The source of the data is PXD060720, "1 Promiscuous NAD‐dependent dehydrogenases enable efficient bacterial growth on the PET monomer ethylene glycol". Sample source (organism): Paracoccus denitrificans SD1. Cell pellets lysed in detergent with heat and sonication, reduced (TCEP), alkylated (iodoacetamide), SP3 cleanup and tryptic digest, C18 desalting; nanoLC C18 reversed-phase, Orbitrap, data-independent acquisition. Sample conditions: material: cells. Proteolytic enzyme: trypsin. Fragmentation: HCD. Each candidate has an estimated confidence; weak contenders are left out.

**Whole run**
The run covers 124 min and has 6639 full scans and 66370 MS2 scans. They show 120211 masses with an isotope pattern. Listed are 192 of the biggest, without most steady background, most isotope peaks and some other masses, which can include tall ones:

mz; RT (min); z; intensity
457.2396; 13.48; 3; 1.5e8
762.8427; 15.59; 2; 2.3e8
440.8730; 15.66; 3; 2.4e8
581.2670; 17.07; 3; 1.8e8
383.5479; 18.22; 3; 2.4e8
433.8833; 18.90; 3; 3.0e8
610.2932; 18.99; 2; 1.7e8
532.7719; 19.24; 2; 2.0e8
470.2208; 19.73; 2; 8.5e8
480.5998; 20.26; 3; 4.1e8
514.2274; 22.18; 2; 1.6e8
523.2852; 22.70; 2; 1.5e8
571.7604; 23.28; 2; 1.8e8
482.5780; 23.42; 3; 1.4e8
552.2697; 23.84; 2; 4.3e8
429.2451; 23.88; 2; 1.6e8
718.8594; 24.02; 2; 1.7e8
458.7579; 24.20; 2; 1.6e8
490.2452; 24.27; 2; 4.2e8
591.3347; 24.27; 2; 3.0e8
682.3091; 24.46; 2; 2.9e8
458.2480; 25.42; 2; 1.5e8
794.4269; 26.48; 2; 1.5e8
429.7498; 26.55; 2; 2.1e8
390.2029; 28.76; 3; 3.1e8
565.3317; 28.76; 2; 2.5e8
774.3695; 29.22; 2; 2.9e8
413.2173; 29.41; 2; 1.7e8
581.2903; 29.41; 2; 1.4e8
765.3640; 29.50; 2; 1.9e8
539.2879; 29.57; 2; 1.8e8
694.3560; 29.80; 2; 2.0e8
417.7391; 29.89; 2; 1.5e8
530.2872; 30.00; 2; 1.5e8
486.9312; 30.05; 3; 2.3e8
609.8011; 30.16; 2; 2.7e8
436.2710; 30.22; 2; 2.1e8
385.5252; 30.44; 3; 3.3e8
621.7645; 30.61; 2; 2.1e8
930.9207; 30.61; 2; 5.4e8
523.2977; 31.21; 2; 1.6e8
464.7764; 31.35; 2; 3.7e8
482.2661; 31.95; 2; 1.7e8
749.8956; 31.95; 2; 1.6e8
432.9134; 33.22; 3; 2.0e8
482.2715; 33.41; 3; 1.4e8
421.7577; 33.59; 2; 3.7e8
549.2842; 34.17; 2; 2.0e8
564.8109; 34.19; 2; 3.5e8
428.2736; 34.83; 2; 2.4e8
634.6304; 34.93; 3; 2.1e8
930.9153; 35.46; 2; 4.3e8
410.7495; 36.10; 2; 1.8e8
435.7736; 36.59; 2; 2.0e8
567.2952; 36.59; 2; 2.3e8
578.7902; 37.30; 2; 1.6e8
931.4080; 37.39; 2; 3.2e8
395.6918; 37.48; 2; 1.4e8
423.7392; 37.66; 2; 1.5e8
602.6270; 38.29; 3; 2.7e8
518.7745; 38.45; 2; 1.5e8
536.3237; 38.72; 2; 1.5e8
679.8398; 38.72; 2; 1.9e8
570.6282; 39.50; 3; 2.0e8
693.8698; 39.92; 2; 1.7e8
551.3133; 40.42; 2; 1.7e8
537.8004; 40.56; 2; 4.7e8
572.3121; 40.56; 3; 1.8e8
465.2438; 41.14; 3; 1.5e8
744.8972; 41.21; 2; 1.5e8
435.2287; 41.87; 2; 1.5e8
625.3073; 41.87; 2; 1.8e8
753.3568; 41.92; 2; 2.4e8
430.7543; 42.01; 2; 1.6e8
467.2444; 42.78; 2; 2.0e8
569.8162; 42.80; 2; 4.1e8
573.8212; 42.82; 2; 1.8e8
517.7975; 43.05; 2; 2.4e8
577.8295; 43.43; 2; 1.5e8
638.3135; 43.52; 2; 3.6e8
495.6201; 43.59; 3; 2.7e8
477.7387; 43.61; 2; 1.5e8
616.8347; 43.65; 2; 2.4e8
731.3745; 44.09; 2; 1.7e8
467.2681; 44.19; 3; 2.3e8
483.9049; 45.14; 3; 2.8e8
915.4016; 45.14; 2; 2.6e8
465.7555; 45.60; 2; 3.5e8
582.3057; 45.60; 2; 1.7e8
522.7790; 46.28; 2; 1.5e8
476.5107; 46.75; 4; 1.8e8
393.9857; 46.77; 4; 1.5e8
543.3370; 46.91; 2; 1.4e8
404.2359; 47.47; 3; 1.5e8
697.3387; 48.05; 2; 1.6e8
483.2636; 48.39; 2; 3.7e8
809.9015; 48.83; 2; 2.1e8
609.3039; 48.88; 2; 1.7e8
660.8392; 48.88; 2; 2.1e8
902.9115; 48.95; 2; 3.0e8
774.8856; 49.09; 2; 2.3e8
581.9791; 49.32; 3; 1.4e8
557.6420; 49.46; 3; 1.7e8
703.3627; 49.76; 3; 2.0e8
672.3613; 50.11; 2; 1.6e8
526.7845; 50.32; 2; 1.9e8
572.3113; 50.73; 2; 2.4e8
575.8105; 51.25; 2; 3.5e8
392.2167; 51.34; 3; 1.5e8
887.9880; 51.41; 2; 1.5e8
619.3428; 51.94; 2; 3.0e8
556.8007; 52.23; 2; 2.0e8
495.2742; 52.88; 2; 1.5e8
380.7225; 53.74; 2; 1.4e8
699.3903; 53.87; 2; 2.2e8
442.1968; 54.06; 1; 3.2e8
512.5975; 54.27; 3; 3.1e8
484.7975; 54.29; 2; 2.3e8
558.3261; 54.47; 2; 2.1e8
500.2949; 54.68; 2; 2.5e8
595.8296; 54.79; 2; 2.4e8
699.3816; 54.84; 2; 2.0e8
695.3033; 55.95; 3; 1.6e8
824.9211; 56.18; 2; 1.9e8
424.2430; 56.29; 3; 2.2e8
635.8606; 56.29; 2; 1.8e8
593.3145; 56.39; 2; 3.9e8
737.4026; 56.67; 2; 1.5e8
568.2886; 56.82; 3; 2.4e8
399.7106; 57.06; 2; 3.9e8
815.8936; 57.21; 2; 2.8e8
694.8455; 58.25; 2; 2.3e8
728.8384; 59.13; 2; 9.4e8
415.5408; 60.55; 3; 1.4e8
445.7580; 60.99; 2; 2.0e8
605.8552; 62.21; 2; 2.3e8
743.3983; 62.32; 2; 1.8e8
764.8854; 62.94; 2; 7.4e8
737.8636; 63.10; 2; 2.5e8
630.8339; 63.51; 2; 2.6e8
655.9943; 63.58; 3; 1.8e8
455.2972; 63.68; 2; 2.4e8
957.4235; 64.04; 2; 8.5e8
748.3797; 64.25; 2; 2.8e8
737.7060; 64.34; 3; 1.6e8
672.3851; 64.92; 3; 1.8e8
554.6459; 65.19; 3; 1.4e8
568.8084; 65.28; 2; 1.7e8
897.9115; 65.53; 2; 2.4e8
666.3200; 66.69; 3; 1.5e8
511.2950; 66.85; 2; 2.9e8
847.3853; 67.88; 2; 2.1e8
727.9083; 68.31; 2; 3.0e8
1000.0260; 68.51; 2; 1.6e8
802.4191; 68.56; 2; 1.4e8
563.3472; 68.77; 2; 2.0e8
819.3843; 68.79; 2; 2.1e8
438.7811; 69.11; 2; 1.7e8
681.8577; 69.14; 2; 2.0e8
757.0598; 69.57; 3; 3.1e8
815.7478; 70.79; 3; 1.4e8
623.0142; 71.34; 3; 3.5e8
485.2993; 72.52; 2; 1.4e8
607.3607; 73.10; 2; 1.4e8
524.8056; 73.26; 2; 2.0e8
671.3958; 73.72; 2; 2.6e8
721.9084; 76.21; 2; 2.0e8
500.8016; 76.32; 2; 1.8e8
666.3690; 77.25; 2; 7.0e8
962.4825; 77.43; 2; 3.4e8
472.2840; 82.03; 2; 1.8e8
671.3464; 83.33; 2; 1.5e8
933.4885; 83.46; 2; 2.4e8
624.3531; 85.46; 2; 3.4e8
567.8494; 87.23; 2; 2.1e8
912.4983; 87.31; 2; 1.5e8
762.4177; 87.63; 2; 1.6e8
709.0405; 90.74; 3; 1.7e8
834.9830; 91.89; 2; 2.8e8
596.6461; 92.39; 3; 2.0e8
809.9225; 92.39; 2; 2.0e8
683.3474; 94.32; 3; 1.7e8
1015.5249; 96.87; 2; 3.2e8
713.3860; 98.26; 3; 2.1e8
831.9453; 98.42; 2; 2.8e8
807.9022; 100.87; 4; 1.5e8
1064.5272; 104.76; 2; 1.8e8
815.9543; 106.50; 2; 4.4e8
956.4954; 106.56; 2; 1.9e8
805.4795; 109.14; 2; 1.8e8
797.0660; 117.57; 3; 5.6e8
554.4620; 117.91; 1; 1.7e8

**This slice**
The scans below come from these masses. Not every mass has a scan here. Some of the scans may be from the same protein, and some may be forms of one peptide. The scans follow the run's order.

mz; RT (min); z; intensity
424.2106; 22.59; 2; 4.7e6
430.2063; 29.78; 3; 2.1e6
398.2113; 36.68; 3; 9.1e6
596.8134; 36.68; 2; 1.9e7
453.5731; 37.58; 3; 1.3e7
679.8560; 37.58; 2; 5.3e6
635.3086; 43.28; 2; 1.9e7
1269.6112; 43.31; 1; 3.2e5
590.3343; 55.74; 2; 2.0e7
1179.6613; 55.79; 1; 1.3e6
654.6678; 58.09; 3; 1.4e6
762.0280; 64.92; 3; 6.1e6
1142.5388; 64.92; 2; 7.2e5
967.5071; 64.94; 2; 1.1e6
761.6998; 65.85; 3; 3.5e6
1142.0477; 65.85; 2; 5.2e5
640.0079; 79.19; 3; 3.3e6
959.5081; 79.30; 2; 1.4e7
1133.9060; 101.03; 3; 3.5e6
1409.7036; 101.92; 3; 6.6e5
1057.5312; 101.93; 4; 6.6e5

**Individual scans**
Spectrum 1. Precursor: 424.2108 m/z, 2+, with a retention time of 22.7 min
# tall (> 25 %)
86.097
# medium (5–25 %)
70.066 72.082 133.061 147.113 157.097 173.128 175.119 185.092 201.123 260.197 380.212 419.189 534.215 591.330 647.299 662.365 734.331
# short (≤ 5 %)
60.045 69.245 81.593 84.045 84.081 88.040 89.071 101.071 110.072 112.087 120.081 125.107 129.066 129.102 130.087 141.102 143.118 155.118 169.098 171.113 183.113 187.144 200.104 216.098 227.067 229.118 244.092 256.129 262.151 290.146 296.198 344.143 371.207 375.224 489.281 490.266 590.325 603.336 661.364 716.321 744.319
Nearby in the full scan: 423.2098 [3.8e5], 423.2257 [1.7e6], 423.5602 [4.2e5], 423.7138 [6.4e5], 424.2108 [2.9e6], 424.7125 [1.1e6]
Assignments:
175.119,y(1) +R
290.146,y(2) +D
419.189,y(3) +E
534.215,y(4) +D
647.299,y(5) +L
734.331,y(6) +S
201.123,b(2) +LS
716.321,y(6)-H2O
183.113,b(2)-H2O
296.198,b(3)-H2O
173.128,a(2)
229.118,internal LD
60.045,S immonium
84.045,E-H2O immonium
86.097,L/I immonium
88.040,D immonium
112.087,R-NH3 immonium
Possible sequences:
* LSLDEDR, confident, 99%
Protein: Beta sliding clamp (Pden_2834, A1B5X4)

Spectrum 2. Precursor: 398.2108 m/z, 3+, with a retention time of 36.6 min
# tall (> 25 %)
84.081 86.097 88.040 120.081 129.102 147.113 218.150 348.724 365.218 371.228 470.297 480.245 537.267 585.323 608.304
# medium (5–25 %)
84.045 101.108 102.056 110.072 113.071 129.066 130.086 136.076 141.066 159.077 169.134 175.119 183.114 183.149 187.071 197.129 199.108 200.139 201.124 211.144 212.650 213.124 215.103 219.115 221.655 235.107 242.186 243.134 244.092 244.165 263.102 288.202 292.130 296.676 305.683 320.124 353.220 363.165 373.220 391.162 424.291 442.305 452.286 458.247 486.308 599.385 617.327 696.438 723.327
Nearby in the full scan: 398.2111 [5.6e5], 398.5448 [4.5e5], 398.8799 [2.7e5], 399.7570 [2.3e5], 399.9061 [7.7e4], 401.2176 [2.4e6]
Assignments:
147.113,y(1) +K
218.150,y(2) +A
365.218,y(3) +F
183.114,y(3)^2
480.245,y(4) +D
537.267,y(5) +G
608.304,y(6) +A
723.327,y(7) +D
242.186,b(2) +KL
371.228,b(3) +E
470.297,b(4) +V
585.323,b(5) +D
129.102,y(1)-H2O
130.086,y(1)-NH3
200.139,y(2)-H2O
201.124,y(2)-NH3
353.220,b(3)-H2O
452.286,b(4)-H2O
101.108,a(1)
442.305,a(4)
129.066,internal AG
159.077,internal DA-CO
187.071,internal DA
215.103,internal VD
219.115,internal FA
235.107,internal DF-CO
243.134,internal LE
244.092,internal DAG
263.102,internal DF
320.124,internal GDF
391.162,internal AGDF
84.045,E-H2O immonium
84.081,K-NH3 immonium
86.097,L/I immonium
88.040,D immonium
102.056,E immonium
120.081,F immonium
Possible sequences:
* KLEVDAGDFAK, confident, 99%
Protein: Beta sliding clamp (Pden_2834, A1B5X4)

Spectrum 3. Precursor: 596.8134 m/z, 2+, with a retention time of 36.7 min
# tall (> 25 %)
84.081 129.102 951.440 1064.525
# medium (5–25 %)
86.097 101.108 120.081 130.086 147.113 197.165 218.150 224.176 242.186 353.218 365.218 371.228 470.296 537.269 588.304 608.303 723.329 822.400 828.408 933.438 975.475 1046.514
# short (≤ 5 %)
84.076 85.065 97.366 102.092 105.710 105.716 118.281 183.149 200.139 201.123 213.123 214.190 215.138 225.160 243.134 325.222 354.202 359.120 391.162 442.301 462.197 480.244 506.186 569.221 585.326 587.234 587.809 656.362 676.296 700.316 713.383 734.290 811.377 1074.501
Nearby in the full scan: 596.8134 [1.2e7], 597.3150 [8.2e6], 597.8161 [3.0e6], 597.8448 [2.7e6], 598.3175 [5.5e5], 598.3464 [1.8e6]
Same neutral mass as scan 2, at another charge and at about the same time. Recurring here: that scan's b(5), y(1), y(2), y(3), y(4), y(5), y(6) and y(7).
Assignments:
147.113,y(1) +K
218.150,y(2) +A
365.218,y(3) +F
480.244,y(4) +D
537.269,y(5) +G
608.303,y(6) +A
723.329,y(7) +D
822.400,y(8) +V
951.440,y(9) +E
1064.525,y(10) +L
242.186,b(2) +KL
371.228,b(3) +E
470.296,b(4) +V
585.326,b(5) +D
656.362,b(6) +A
713.383,b(7) +G
828.408,b(8) +D
975.475,b(9) +F
1046.514,b(10) +A
129.102,y(1)-H2O
130.086,y(1)-NH3
200.139,y(2)-H2O
201.123,y(2)-NH3
933.438,y(9)-H2O
224.176,b(2)-H2O
225.160,b(2)-NH3
353.218,b(3)-H2O
354.202,b(3)-NH3
811.377,b(8)-NH3
101.108,a(1)
214.190,a(2)
442.301,a(4)
587.809,precursor-H2O^2
588.304,precursor-NH3^2
215.138,internal LE-CO
243.134,internal LE
359.120,internal DAGD
391.162,internal AGDF
84.081,K-NH3 immonium
86.097,L/I immonium
120.081,F immonium
Possible sequences:
* KLEVDAGDFAK, confident, 99%
Protein: Beta sliding clamp (Pden_2834, A1B5X4)

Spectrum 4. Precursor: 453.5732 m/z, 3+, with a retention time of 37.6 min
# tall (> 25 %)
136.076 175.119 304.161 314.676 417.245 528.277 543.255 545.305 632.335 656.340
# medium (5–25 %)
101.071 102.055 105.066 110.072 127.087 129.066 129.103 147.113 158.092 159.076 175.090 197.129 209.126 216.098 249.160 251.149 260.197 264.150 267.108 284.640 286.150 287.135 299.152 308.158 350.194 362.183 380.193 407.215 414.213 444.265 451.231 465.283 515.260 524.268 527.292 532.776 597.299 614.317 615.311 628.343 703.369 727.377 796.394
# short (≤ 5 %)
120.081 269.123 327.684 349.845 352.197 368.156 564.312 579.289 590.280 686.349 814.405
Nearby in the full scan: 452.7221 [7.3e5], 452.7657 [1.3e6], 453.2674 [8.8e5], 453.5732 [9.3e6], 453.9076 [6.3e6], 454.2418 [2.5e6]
Assignments:
175.119,y(1) +R
304.161,y(2) +E
417.245,y(3) +I
209.126,y(3)^2
545.305,y(4) +Q
632.335,y(5) +S
703.369,y(6) +A
414.213,b(3) +YLH
543.255,b(4) +E
656.340,b(5) +I
727.377,b(6) +A
814.405,b(7) +S
528.277,b(9)^2 +QI
158.092,y(1)-NH3
286.150,y(2)-H2O
287.135,y(2)-NH3
527.292,y(4)-H2O
264.150,y(4)-H2O^2
615.311,y(5)-NH3
308.158,y(5)-NH3^2
686.349,y(6)-NH3
532.776,y(9)-H2O^2
796.394,b(7)-H2O
249.160,a(2)
515.260,a(4)
628.343,a(5)
159.076,internal AS
216.098,internal SQ
251.149,internal LH
267.108,internal HE
362.183,internal LHE-H2O
380.193,internal LHE
451.231,internal HEIA
101.071,Q immonium
102.055,E immonium
110.072,H immonium
136.076,Y immonium
Possible sequences:
* YLHEIASQIER, confident, 99%
Protein: Beta sliding clamp (Pden_2834, A1B5X4)

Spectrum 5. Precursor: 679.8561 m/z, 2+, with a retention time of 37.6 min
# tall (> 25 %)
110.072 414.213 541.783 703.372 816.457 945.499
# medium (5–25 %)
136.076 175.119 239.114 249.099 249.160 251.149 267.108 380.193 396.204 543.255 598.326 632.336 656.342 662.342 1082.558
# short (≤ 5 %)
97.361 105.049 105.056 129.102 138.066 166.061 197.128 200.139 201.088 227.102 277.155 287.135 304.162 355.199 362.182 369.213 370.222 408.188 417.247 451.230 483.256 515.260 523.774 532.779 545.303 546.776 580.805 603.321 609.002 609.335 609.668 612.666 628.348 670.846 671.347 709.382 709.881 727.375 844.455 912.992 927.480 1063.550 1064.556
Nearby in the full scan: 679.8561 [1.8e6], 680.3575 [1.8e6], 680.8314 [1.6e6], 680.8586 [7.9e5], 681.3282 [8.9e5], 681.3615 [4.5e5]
The same neutral mass as scan 4, in a different charge state and at about the same time. Recurring here: scan 4's b(5), b(6), y(1), y(2), y(3), y(4), y(5) and y(6).
Assignments:
175.119,y(1) +R
304.162,y(2) +E
417.247,y(3) +I
545.303,y(4) +Q
632.336,y(5) +S
703.372,y(6) +A
816.457,y(7) +I
945.499,y(8) +E
1082.558,y(9) +H
541.783,y(9)^2
598.326,y(10)^2 +L
277.155,b(2) +YL
414.213,b(3) +H
543.255,b(4) +E
656.342,b(5) +I
727.375,b(6) +A
287.135,y(2)-NH3
927.480,y(8)-H2O
1064.556,y(9)-H2O
532.779,y(9)-H2O^2
396.204,b(3)-H2O
249.160,a(2)
515.260,a(4)
628.348,a(5)
670.846,precursor-H2O^2
671.347,precursor-NH3^2
239.114,internal HE-CO
249.099,internal HE-H2O
251.149,internal LH
267.108,internal HE
362.182,internal LHE-H2O
380.193,internal LHE
451.230,internal HEIA
110.072,H immonium
136.076,Y immonium
Possible sequences:
* YLHEIASQIER, confident, 99%
Protein: Beta sliding clamp (Pden_2834, A1B5X4)

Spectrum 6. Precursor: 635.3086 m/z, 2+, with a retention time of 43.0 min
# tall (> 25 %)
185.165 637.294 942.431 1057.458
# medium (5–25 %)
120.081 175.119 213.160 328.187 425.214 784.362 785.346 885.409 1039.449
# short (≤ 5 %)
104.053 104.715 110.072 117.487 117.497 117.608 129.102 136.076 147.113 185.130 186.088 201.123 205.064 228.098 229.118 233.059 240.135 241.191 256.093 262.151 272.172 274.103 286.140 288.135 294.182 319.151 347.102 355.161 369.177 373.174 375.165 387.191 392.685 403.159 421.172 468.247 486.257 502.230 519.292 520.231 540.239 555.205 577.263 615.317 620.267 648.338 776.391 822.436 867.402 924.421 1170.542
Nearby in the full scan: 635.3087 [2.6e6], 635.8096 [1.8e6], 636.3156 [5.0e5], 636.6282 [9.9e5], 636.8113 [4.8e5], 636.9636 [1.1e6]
Assignments:
175.119,y(1) +R
262.151,y(2) +S
425.214,y(3) +Y
540.239,y(4) +D
637.294,y(5) +P
319.151,y(5)^2
784.362,y(6) +F
392.685,y(6)^2
885.409,y(7) +T
942.431,y(8) +G
1057.458,y(9) +D
1170.542,y(10) +I
213.160,b(2) +VI
328.187,b(3) +D
486.257,b(5) +GT
620.267,y(5)-NH3
867.402,y(7)-H2O
924.421,y(8)-H2O
1039.449,y(9)-H2O
520.231,y(9)-H2O^2
577.263,y(10)-NH3^2
468.247,b(5)-H2O
615.317,b(6)-H2O
185.165,a(2)
201.123,internal ID-CO
229.118,internal ID
256.093,internal DGT-H2O
274.103,internal DGT
286.140,internal IDG
421.172,internal DGTF
120.081,F immonium
136.076,Y immonium
Possible sequences:
* VIDGTFPDYSR, confident, 99%
Protein: Beta sliding clamp (Pden_2834, A1B5X4)

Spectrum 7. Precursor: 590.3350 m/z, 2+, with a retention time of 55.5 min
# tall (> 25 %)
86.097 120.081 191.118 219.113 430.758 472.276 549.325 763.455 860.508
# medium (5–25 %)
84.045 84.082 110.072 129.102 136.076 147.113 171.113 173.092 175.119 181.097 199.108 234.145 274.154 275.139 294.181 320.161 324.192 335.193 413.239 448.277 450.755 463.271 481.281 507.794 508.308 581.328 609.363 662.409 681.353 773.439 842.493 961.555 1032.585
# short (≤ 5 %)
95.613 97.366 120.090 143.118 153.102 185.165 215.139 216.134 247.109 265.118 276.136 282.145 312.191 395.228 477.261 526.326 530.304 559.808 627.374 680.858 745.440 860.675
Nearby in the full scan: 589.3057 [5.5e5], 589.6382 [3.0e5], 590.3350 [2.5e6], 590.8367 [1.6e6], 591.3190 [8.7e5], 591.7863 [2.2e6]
Assignments:
147.113,y(1) +K
234.145,y(2) +S
335.193,y(3) +T
448.277,y(4) +L
549.325,y(5) +T
662.409,y(6) +I
763.455,y(7) +T
860.508,y(8) +P
430.758,y(8)^2
961.555,y(9) +T
481.281,y(9)^2
1032.585,y(10) +A
219.113,b(2) +FA
320.161,b(3) +T
129.102,y(1)-H2O
216.134,y(2)-H2O
745.440,y(7)-H2O
842.493,y(8)-H2O
472.276,y(9)-H2O^2
507.794,y(10)-H2O^2
191.118,a(2)
581.328,precursor-H2O^2
171.113,internal TP-CO
173.092,internal AT
181.097,internal TP-H2O
199.108,internal TP
215.139,internal TI
294.181,internal PTI-H2O
312.191,internal PTI
413.239,internal TPTI
526.326,internal PTITL
627.374,internal PTITLT
84.082,K-NH3 immonium
86.097,L/I immonium
120.081,F immonium
Possible sequences:
* FATPTITLTSK, confident, 99%
Protein: Beta sliding clamp (Pden_2834, A1B5X4)

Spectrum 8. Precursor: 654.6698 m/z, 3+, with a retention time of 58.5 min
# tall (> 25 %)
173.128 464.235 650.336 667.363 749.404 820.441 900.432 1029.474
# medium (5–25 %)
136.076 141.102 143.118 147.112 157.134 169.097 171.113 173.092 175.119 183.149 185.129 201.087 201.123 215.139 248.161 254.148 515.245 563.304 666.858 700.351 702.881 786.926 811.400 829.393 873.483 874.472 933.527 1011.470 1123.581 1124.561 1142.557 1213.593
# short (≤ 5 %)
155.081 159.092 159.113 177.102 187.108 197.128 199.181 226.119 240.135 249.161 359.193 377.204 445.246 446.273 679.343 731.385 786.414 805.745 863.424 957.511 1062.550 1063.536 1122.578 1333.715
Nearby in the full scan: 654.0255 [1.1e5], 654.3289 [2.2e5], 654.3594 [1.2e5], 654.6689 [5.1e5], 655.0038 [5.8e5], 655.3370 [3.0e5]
Assignments:
147.112,y(1) +K
248.161,y(2) +T
377.204,y(3) +E
464.235,y(4) +S
563.304,y(5) +V
650.336,y(6) +S
749.404,y(7) +V
820.441,y(8) +A
933.527,y(9) +I
700.351,b(6)
829.393,b(7) +E
900.432,b(8) +A
1029.474,b(9) +E
515.245,b(9)^2
1142.557,b(10) +I
1213.593,b(11) +A
359.193,y(3)-H2O
1011.470,b(9)-H2O
143.118,internal AV-CO
157.134,internal IA-CO
159.113,internal VS-CO
169.097,internal VS-H2O
171.113,internal AV
173.092,internal EA-CO
185.129,internal IA
187.108,internal VS
201.087,internal EA
Possible sequences:
* KLLDDDEAEIAVSVSETK, confident, 99%
Protein: Beta sliding clamp (Pden_2834, A1B5X4)

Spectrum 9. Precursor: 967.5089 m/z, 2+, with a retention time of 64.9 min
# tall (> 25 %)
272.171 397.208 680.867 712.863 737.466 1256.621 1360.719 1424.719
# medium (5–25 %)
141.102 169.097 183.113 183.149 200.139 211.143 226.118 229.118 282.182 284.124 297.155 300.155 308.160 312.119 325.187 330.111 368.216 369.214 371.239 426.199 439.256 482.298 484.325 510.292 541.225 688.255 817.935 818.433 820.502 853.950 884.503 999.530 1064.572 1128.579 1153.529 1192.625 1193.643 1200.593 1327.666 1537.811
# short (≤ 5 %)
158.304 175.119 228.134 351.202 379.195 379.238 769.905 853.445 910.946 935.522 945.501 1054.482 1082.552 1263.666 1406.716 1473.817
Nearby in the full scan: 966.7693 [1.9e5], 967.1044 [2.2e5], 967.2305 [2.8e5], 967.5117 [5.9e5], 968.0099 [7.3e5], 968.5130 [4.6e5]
Assignments:
175.119,y(1) +R
272.171,y(2) +P
371.239,y(3) +V
484.325,y(4) +I
737.466,y(7) +PGV
884.503,y(8) +M[Oxidation]
999.530,y(9) +D
1128.579,y(10) +E
1256.621,y(12) +GA
1327.666,y(13) +A
1424.719,y(14) +P
712.863,y(14)^2
1537.811,y(15) +L
817.935,y(16)^2 +P
853.445,y(17)^2 +A
229.118,b(2) +ID
300.155,b(3) +A
397.208,b(4) +P
510.292,b(5) +L
820.502,y(8)-CH4SO
1064.572,y(10)-CH4SO
1192.625,y(12)-CH4SO
1263.666,y(13)-CH4SO
1360.719,y(14)-CH4SO
1406.716,y(14)-H2O
680.867,y(14)-CH4SO^2
379.195,b(4)-H2O
369.214,a(4)
482.298,a(5)
141.102,internal AP-CO
169.097,internal AP
183.149,internal PL-CO
211.143,internal PL
226.118,internal PAG
282.182,internal APL
284.124,internal DAP
297.155,internal PAGA
426.199,internal PAGAE
541.225,internal PAGAED
818.433,y(16)^2+i
853.950,y(17)^2+i
Possible sequences:
* IDAPLPAGAEDM[Oxidation]PGVIVPR, confident, 99%
Protein: Beta sliding clamp (Pden_2834, A1B5X4)

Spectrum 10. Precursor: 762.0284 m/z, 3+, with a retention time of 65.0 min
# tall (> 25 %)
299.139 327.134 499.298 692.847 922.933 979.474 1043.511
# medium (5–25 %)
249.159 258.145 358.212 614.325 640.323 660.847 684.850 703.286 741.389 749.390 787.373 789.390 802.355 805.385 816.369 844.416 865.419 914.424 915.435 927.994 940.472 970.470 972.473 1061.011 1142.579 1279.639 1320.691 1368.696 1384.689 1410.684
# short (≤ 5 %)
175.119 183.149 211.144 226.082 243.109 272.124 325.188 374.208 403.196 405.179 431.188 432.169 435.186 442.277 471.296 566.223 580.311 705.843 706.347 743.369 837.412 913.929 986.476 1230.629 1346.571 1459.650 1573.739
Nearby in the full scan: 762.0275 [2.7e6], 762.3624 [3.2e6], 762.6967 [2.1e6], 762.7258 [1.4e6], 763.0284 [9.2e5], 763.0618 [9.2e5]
Assignments:
175.119,y(1) +R
442.277,y(4) +PGL
499.298,y(5) +G
614.325,y(6) +D
743.369,y(7) +E
844.416,y(8) +T
972.473,y(9) +Q
1043.511,y(10) +A
1142.579,y(11) +V
1279.639,y(12) +H
640.323,y(12)^2
1410.684,y(13) +M
705.843,y(13)^2
1573.739,y(14) +Y
787.373,y(14)^2
865.419,y(16)^2 +GV
922.933,y(17)^2 +N[Deamidated]
979.474,y(18)^2 +L
1061.011,y(19)^2 +Y
327.134,b(2) +YY
913.929,y(17)-H2O^2
914.424,y(17)-NH3^2
970.470,y(18)-H2O^2
299.139,a(2)
272.124,internal N[Deamidated]GV
325.188,internal GPGL
432.169,internal YMH
435.186,internal N[Deamidated]GVY
706.347,y(13)^2+i
Possible sequences:
* YYLN[Deamidated]GVYMHVAQTEDGPGLR, confident, 99%
Protein: Beta sliding clamp (Pden_2834, A1B5X4)

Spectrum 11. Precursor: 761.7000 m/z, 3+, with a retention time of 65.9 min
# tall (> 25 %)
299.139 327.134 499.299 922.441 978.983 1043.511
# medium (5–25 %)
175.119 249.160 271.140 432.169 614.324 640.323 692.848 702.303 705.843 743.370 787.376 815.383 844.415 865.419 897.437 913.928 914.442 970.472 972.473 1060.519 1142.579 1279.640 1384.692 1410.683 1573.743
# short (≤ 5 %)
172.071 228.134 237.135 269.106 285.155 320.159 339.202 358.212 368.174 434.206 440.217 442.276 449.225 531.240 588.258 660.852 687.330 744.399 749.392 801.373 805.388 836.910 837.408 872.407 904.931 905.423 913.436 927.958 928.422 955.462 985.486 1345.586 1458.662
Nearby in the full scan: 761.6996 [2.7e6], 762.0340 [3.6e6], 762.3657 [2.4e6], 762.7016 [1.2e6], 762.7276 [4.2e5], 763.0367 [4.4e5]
Relative to scan 10, the neutral mass is about 0.99 Da lighter. Shared peaks include scan 10's y(11), y(12), y(12)^2, y(13), y(13)^2, y(14), y(14)^2 and y(16)^2. Moved by the same mass, divided by the ion's charge: that scan's y(17)^2 to 922.441, y(18)^2 to 978.983, y(19)^2 to 1060.519.
Assignments:
175.119,y(1) +R
442.276,y(4) +PGL
499.299,y(5) +G
614.324,y(6) +D
743.370,y(7) +E
844.415,y(8) +T
972.473,y(9) +Q
1043.511,y(10) +A
1142.579,y(11) +V
1279.640,y(12) +H
640.323,y(12)^2
1410.683,y(13) +M
705.843,y(13)^2
1573.743,y(14) +Y
787.376,y(14)^2
836.910,y(15)^2 +V
865.419,y(16)^2 +G
922.441,y(17)^2 +N
978.983,y(18)^2 +L
1060.519,y(19)^2 +Y
327.134,b(2) +YY
440.217,b(3) +L
913.436,y(17)-H2O^2
913.928,y(17)-NH3^2
970.472,y(18)-NH3^2
299.139,a(2)
172.071,internal NG
228.134,internal LN
237.135,internal HV
269.106,internal MH
271.140,internal NGV
285.155,internal LNG
320.159,internal GVY
368.174,internal MHV
432.169,internal YMH
434.206,internal NGVY
531.240,internal VYMH
837.408,y(15)^2+i
Possible sequences:
* YYLNGVYMHVAQTEDGPGLR, confident, 99%
Protein: Beta sliding clamp (Pden_2834, A1B5X4)

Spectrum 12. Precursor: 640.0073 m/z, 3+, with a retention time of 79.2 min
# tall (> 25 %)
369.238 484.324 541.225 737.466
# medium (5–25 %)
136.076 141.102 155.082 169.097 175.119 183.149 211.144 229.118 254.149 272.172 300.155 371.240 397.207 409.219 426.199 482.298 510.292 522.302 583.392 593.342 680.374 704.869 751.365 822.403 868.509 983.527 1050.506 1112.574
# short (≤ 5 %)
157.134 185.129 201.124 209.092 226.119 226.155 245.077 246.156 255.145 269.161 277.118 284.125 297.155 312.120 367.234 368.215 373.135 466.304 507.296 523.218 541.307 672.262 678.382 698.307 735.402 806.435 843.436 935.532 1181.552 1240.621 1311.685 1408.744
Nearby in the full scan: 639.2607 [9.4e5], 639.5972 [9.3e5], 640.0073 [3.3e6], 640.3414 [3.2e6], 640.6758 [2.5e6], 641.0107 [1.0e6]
Compared with scan 9, this peptide measures about 16.00 Da lighter. Recurring here: that scan's b(3), b(4), b(5), y(1), y(2), y(3), y(4) and y(7). Shifted by that mass: that scan's y(8) to 868.509, y(9) to 983.527, y(10) to 1112.574, y(12) to 1240.621, y(13) to 1311.685.
Assignments:
175.119,y(1) +R
272.172,y(2) +P
371.240,y(3) +V
484.324,y(4) +I
583.392,y(5) +V
737.466,y(7) +PG
369.238,y(7)^2
868.509,y(8) +M
983.527,y(9) +D
1112.574,y(10) +E
1240.621,y(12) +GA
1311.685,y(13) +A
704.869,y(14)^2 +P
229.118,b(2) +ID
300.155,b(3) +A
397.207,b(4) +P
510.292,b(5) +L
678.382,b(7) +PA
735.402,b(8) +G
806.435,b(9) +A
1050.506,b(11) +ED
1181.552,b(12) +M
255.145,y(2)-NH3
201.124,a(2)
482.298,a(5)
141.102,internal AP-CO
155.082,internal PG
169.097,internal AP
183.149,internal PL-CO
211.144,internal PL
226.119,internal PAG
245.077,internal ED
254.149,internal PGV
284.125,internal DAP
297.155,internal PAGA
367.234,internal PGVI
373.135,internal GAED
426.199,internal PAGAE
466.304,internal PGVIV
541.225,internal PAGAED
Possible sequences:
* IDAPLPAGAEDMPGVIVPR, confident, 99%
Protein: Beta sliding clamp (Pden_2834, A1B5X4)

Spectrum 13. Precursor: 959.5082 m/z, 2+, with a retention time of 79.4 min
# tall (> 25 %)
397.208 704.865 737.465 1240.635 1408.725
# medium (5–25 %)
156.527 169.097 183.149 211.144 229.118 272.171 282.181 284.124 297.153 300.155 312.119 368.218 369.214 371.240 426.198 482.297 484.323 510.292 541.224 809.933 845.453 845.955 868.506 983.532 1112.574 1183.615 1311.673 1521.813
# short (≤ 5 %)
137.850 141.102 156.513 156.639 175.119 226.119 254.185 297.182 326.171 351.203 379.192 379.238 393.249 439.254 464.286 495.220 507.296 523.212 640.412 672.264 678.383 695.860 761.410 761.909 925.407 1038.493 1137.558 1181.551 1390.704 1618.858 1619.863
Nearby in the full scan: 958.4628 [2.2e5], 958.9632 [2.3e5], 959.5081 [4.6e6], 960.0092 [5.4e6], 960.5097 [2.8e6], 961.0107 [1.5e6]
Same neutral mass as scan 12, at another charge and at about the same time. Recurring here: scan 12's y(4), y(7), y(8), y(9), y(10), y(12), y(13) and y(14)^2.
Assignments:
175.119,y(1) +R
272.171,y(2) +P
371.240,y(3) +V
484.323,y(4) +I
640.412,y(6) +GV
737.465,y(7) +P
868.506,y(8) +M
983.532,y(9) +D
1112.574,y(10) +E
1183.615,y(11) +A
1240.635,y(12) +G
1311.673,y(13) +A
1408.725,y(14) +P
704.865,y(14)^2
1521.813,y(15) +L
761.410,y(15)^2
1618.858,y(16) +P
809.933,y(16)^2
845.453,y(17)^2 +A
229.118,b(2) +ID
300.155,b(3) +A
397.208,b(4) +P
510.292,b(5) +L
678.383,b(7) +PA
1181.551,b(12)
1390.704,y(14)-H2O
695.860,y(14)-H2O^2
369.214,a(4)
482.297,a(5)
141.102,internal AP-CO
169.097,internal AP
183.149,internal PL-CO
211.144,internal PL
226.119,internal PAG
282.181,internal APL
284.124,internal DAP
297.153,internal PAGA
426.198,internal PAGAE
507.296,internal PLPAGA
541.224,internal PAGAED
761.909,y(15)^2+i
845.955,y(17)^2+i
1619.863,y(16)+i
Possible sequences:
* IDAPLPAGAEDMPGVIVPR, confident, 99%
Protein: Beta sliding clamp (Pden_2834, A1B5X4)

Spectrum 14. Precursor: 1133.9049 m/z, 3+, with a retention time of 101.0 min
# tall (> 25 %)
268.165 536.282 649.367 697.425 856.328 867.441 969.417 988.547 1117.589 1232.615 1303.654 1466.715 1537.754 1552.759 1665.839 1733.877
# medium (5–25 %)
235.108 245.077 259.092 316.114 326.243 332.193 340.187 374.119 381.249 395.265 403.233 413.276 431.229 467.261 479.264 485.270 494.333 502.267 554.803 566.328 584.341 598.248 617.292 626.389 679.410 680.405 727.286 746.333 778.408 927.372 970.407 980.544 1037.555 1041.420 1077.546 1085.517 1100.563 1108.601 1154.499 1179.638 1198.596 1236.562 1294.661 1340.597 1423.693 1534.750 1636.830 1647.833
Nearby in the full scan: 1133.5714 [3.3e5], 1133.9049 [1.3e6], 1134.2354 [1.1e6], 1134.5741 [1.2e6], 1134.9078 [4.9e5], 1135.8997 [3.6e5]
Assignments:
332.193,y(3) +NAK
479.264,y(4) +F
536.282,y(5) +G
649.367,y(6) +I
778.408,y(7) +E
988.547,y(9) +PL
1117.589,y(10) +E
1232.615,y(11) +D
1303.654,y(12) +A
1466.715,y(13) +Y
1537.754,y(14) +A
1636.830,y(15) +V
1733.877,y(16) +P
867.441,y(16)^2
326.243,b(3) +LVL
413.276,b(4) +S
626.389,b(6) +VN
697.425,b(7) +A
980.544,b(10) +PDA
1037.555,b(11) +G
1108.601,b(12) +A
1179.638,b(13) +A
1294.661,b(14) +D
1552.759,b(16) +EE
1665.839,b(17) +L
1100.563,y(10)-NH3
395.265,b(4)-H2O
494.333,b(5)-H2O
679.410,b(7)-H2O
680.405,b(7)-NH3
1534.750,b(16)-H2O
1647.833,b(17)-H2O
235.108,internal AY
245.077,internal DE
259.092,internal EE
268.165,internal PVA
316.114,internal ADE
340.187,internal ELP
374.119,internal DEE
381.249,internal LPVA
431.229,internal PVAY
502.267,internal PVAYA
617.292,internal PVAYAD
Possible sequences:
* LVLSVNAPDAGAADEELPVAYADEPLEIGFNAK as its M+1 isotope, confident, 99%
Protein: Beta sliding clamp (Pden_2834, A1B5X4)

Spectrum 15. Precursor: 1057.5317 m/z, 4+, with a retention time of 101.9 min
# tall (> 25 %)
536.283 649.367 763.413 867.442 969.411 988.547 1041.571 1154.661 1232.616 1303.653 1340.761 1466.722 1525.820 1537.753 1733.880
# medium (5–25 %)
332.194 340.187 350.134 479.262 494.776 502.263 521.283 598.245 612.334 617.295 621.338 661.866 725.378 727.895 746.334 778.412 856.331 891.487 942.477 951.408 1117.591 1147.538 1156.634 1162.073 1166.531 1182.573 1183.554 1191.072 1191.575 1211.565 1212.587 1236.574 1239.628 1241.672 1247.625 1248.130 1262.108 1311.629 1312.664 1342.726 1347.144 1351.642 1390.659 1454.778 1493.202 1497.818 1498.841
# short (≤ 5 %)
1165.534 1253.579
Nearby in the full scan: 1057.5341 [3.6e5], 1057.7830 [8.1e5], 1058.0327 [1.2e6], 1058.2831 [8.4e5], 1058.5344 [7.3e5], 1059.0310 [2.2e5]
Assignments:
332.194,y(3) +NAK
479.262,y(4) +F
536.283,y(5) +G
649.367,y(6) +I
778.412,y(7) +E
891.487,y(8) +L
988.547,y(9) +P
494.776,y(9)^2
1117.591,y(10) +E
1232.616,y(11) +D
1303.653,y(12) +A
1466.722,y(13) +Y
1537.753,y(14) +A
1733.880,y(16) +PV
867.442,y(16)^2
1351.642,y(26)^2
942.477,b(8)
1041.571,b(9) +V
521.283,b(9)^2
1241.672,b(11) +LS
621.338,b(11)^2
1340.761,b(12) +V
1454.778,b(13) +N
727.895,b(13)^2
1525.820,b(14) +A
763.413,b(14)^2
1191.072,b(23)^2
1247.625,b(24)^2 +L
612.334,b(11)-H2O^2
661.866,b(12)-H2O^2
1182.573,b(23)-NH3^2
1497.818,a(14)
340.187,internal ELP
350.134,internal YAD
502.263,internal PVAYA
617.295,internal PVAYAD
1191.575,b(23)^2+i
1248.130,b(24)^2+i
Possible sequences:
* LSLDEDRLVLSVNAPDAGAADEELPVAYADEPLEIGFNAK, confident, 99%
Protein: Beta sliding clamp (Pden_2834, A1B5X4)

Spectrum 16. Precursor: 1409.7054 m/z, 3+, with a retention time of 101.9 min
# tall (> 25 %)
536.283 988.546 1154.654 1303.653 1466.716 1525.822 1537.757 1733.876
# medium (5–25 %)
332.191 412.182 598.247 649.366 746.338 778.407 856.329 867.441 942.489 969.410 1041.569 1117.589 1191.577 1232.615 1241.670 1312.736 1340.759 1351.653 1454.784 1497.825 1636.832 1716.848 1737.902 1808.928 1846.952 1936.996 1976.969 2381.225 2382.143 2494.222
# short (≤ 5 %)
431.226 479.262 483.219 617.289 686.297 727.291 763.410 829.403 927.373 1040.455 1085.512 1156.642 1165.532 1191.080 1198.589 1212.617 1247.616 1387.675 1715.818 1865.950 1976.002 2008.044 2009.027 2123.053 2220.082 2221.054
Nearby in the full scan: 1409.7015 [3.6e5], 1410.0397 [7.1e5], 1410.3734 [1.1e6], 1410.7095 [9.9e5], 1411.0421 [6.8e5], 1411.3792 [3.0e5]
Same neutral mass as scan 15, in a different charge state and at about the same time. Shared peaks include that scan's y(10), y(11), y(12), y(13), y(14), y(16), y(16)^2 and y(26)^2.
Assignments:
332.191,y(3) +NAK
479.262,y(4) +F
536.283,y(5) +G
649.366,y(6) +I
778.407,y(7) +E
988.546,y(9) +PL
1117.589,y(10) +E
1232.615,y(11) +D
1303.653,y(12) +A
1466.716,y(13) +Y
1537.757,y(14) +A
1636.832,y(15) +V
1733.876,y(16) +P
867.441,y(16)^2
1846.952,y(17) +L
1976.002,y(18) +E
2220.082,y(20) +DE
1351.653,y(26)^2
829.403,b(7)
942.489,b(8) +L
1041.569,b(9) +V
1154.654,b(10) +L
1241.670,b(11) +S
1340.759,b(12) +V
1454.784,b(13) +N
1525.822,b(14) +A
763.410,b(14)^2
1737.902,b(16) +PD
1808.928,b(17) +A
1865.950,b(18) +G
1936.996,b(19) +A
2008.044,b(20) +A
2123.053,b(21) +D
1191.080,b(23)^2 +EE
2494.222,b(24) +L
1247.616,b(24)^2
1716.848,y(16)-NH3
1497.825,a(14)
412.182,internal PDAGA
431.226,internal PVAY
483.219,internal PDAGAA
617.289,internal PVAYAD
1191.577,b(23)^2+i
Possible sequences:
* LSLDEDRLVLSVNAPDAGAADEELPVAYADEPLEIGFNAK, confident, 99%
Protein: Beta sliding clamp (Pden_2834, A1B5X4)

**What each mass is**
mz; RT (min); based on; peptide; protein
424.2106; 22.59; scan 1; LSLDEDR; Beta sliding clamp (A1B5X4)
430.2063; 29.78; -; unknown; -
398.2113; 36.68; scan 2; KLEVDAGDFAK; Beta sliding clamp (A1B5X4)
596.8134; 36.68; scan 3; KLEVDAGDFAK; Beta sliding clamp (A1B5X4)
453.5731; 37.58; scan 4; YLHEIASQIER; Beta sliding clamp (A1B5X4)
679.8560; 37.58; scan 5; YLHEIASQIER; Beta sliding clamp (A1B5X4)
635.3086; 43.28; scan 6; VIDGTFPDYSR; Beta sliding clamp (A1B5X4)
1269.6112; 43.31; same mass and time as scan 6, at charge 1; VIDGTFPDYSR; Beta sliding clamp (A1B5X4)
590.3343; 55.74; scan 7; FATPTITLTSK; Beta sliding clamp (A1B5X4)
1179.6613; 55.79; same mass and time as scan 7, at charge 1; FATPTITLTSK; Beta sliding clamp (A1B5X4)
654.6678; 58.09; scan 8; KLLDDDEAEIAVSVSETK; Beta sliding clamp (A1B5X4)
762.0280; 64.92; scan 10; YYLN[Deamidated]GVYMHVAQTEDGPGLR; Beta sliding clamp (A1B5X4)
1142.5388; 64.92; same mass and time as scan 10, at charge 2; YYLN[Deamidated]GVYMHVAQTEDGPGLR; Beta sliding clamp (A1B5X4)
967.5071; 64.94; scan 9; IDAPLPAGAEDM[Oxidation]PGVIVPR; Beta sliding clamp (A1B5X4)
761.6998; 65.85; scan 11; YYLNGVYMHVAQTEDGPGLR; Beta sliding clamp (A1B5X4)
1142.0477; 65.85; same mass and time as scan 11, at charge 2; YYLNGVYMHVAQTEDGPGLR; Beta sliding clamp (A1B5X4)
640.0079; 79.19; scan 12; IDAPLPAGAEDMPGVIVPR; Beta sliding clamp (A1B5X4)
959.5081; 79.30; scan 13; IDAPLPAGAEDMPGVIVPR; Beta sliding clamp (A1B5X4)
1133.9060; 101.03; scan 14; LVLSVNAPDAGAADEELPVAYADEPLEIGFNAK as its M+1 isotope; Beta sliding clamp (A1B5X4)
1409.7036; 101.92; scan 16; LSLDEDRLVLSVNAPDAGAADEELPVAYADEPLEIGFNAK; Beta sliding clamp (A1B5X4)
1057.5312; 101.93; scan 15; LSLDEDRLVLSVNAPDAGAADEELPVAYADEPLEIGFNAK; Beta sliding clamp (A1B5X4)

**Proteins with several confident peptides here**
- Scans 1, 2, 3, 4, 5, 6, 7, 8, 9, 10, 11, 12, 13, 14, 15 and 16: 10 peptides of Beta sliding clamp (Pden_2834, A1B5X4). These scans cover residues 154-173, 185-203, 211-228, 231-252, 261-271 and 289-339 of its 372 residues.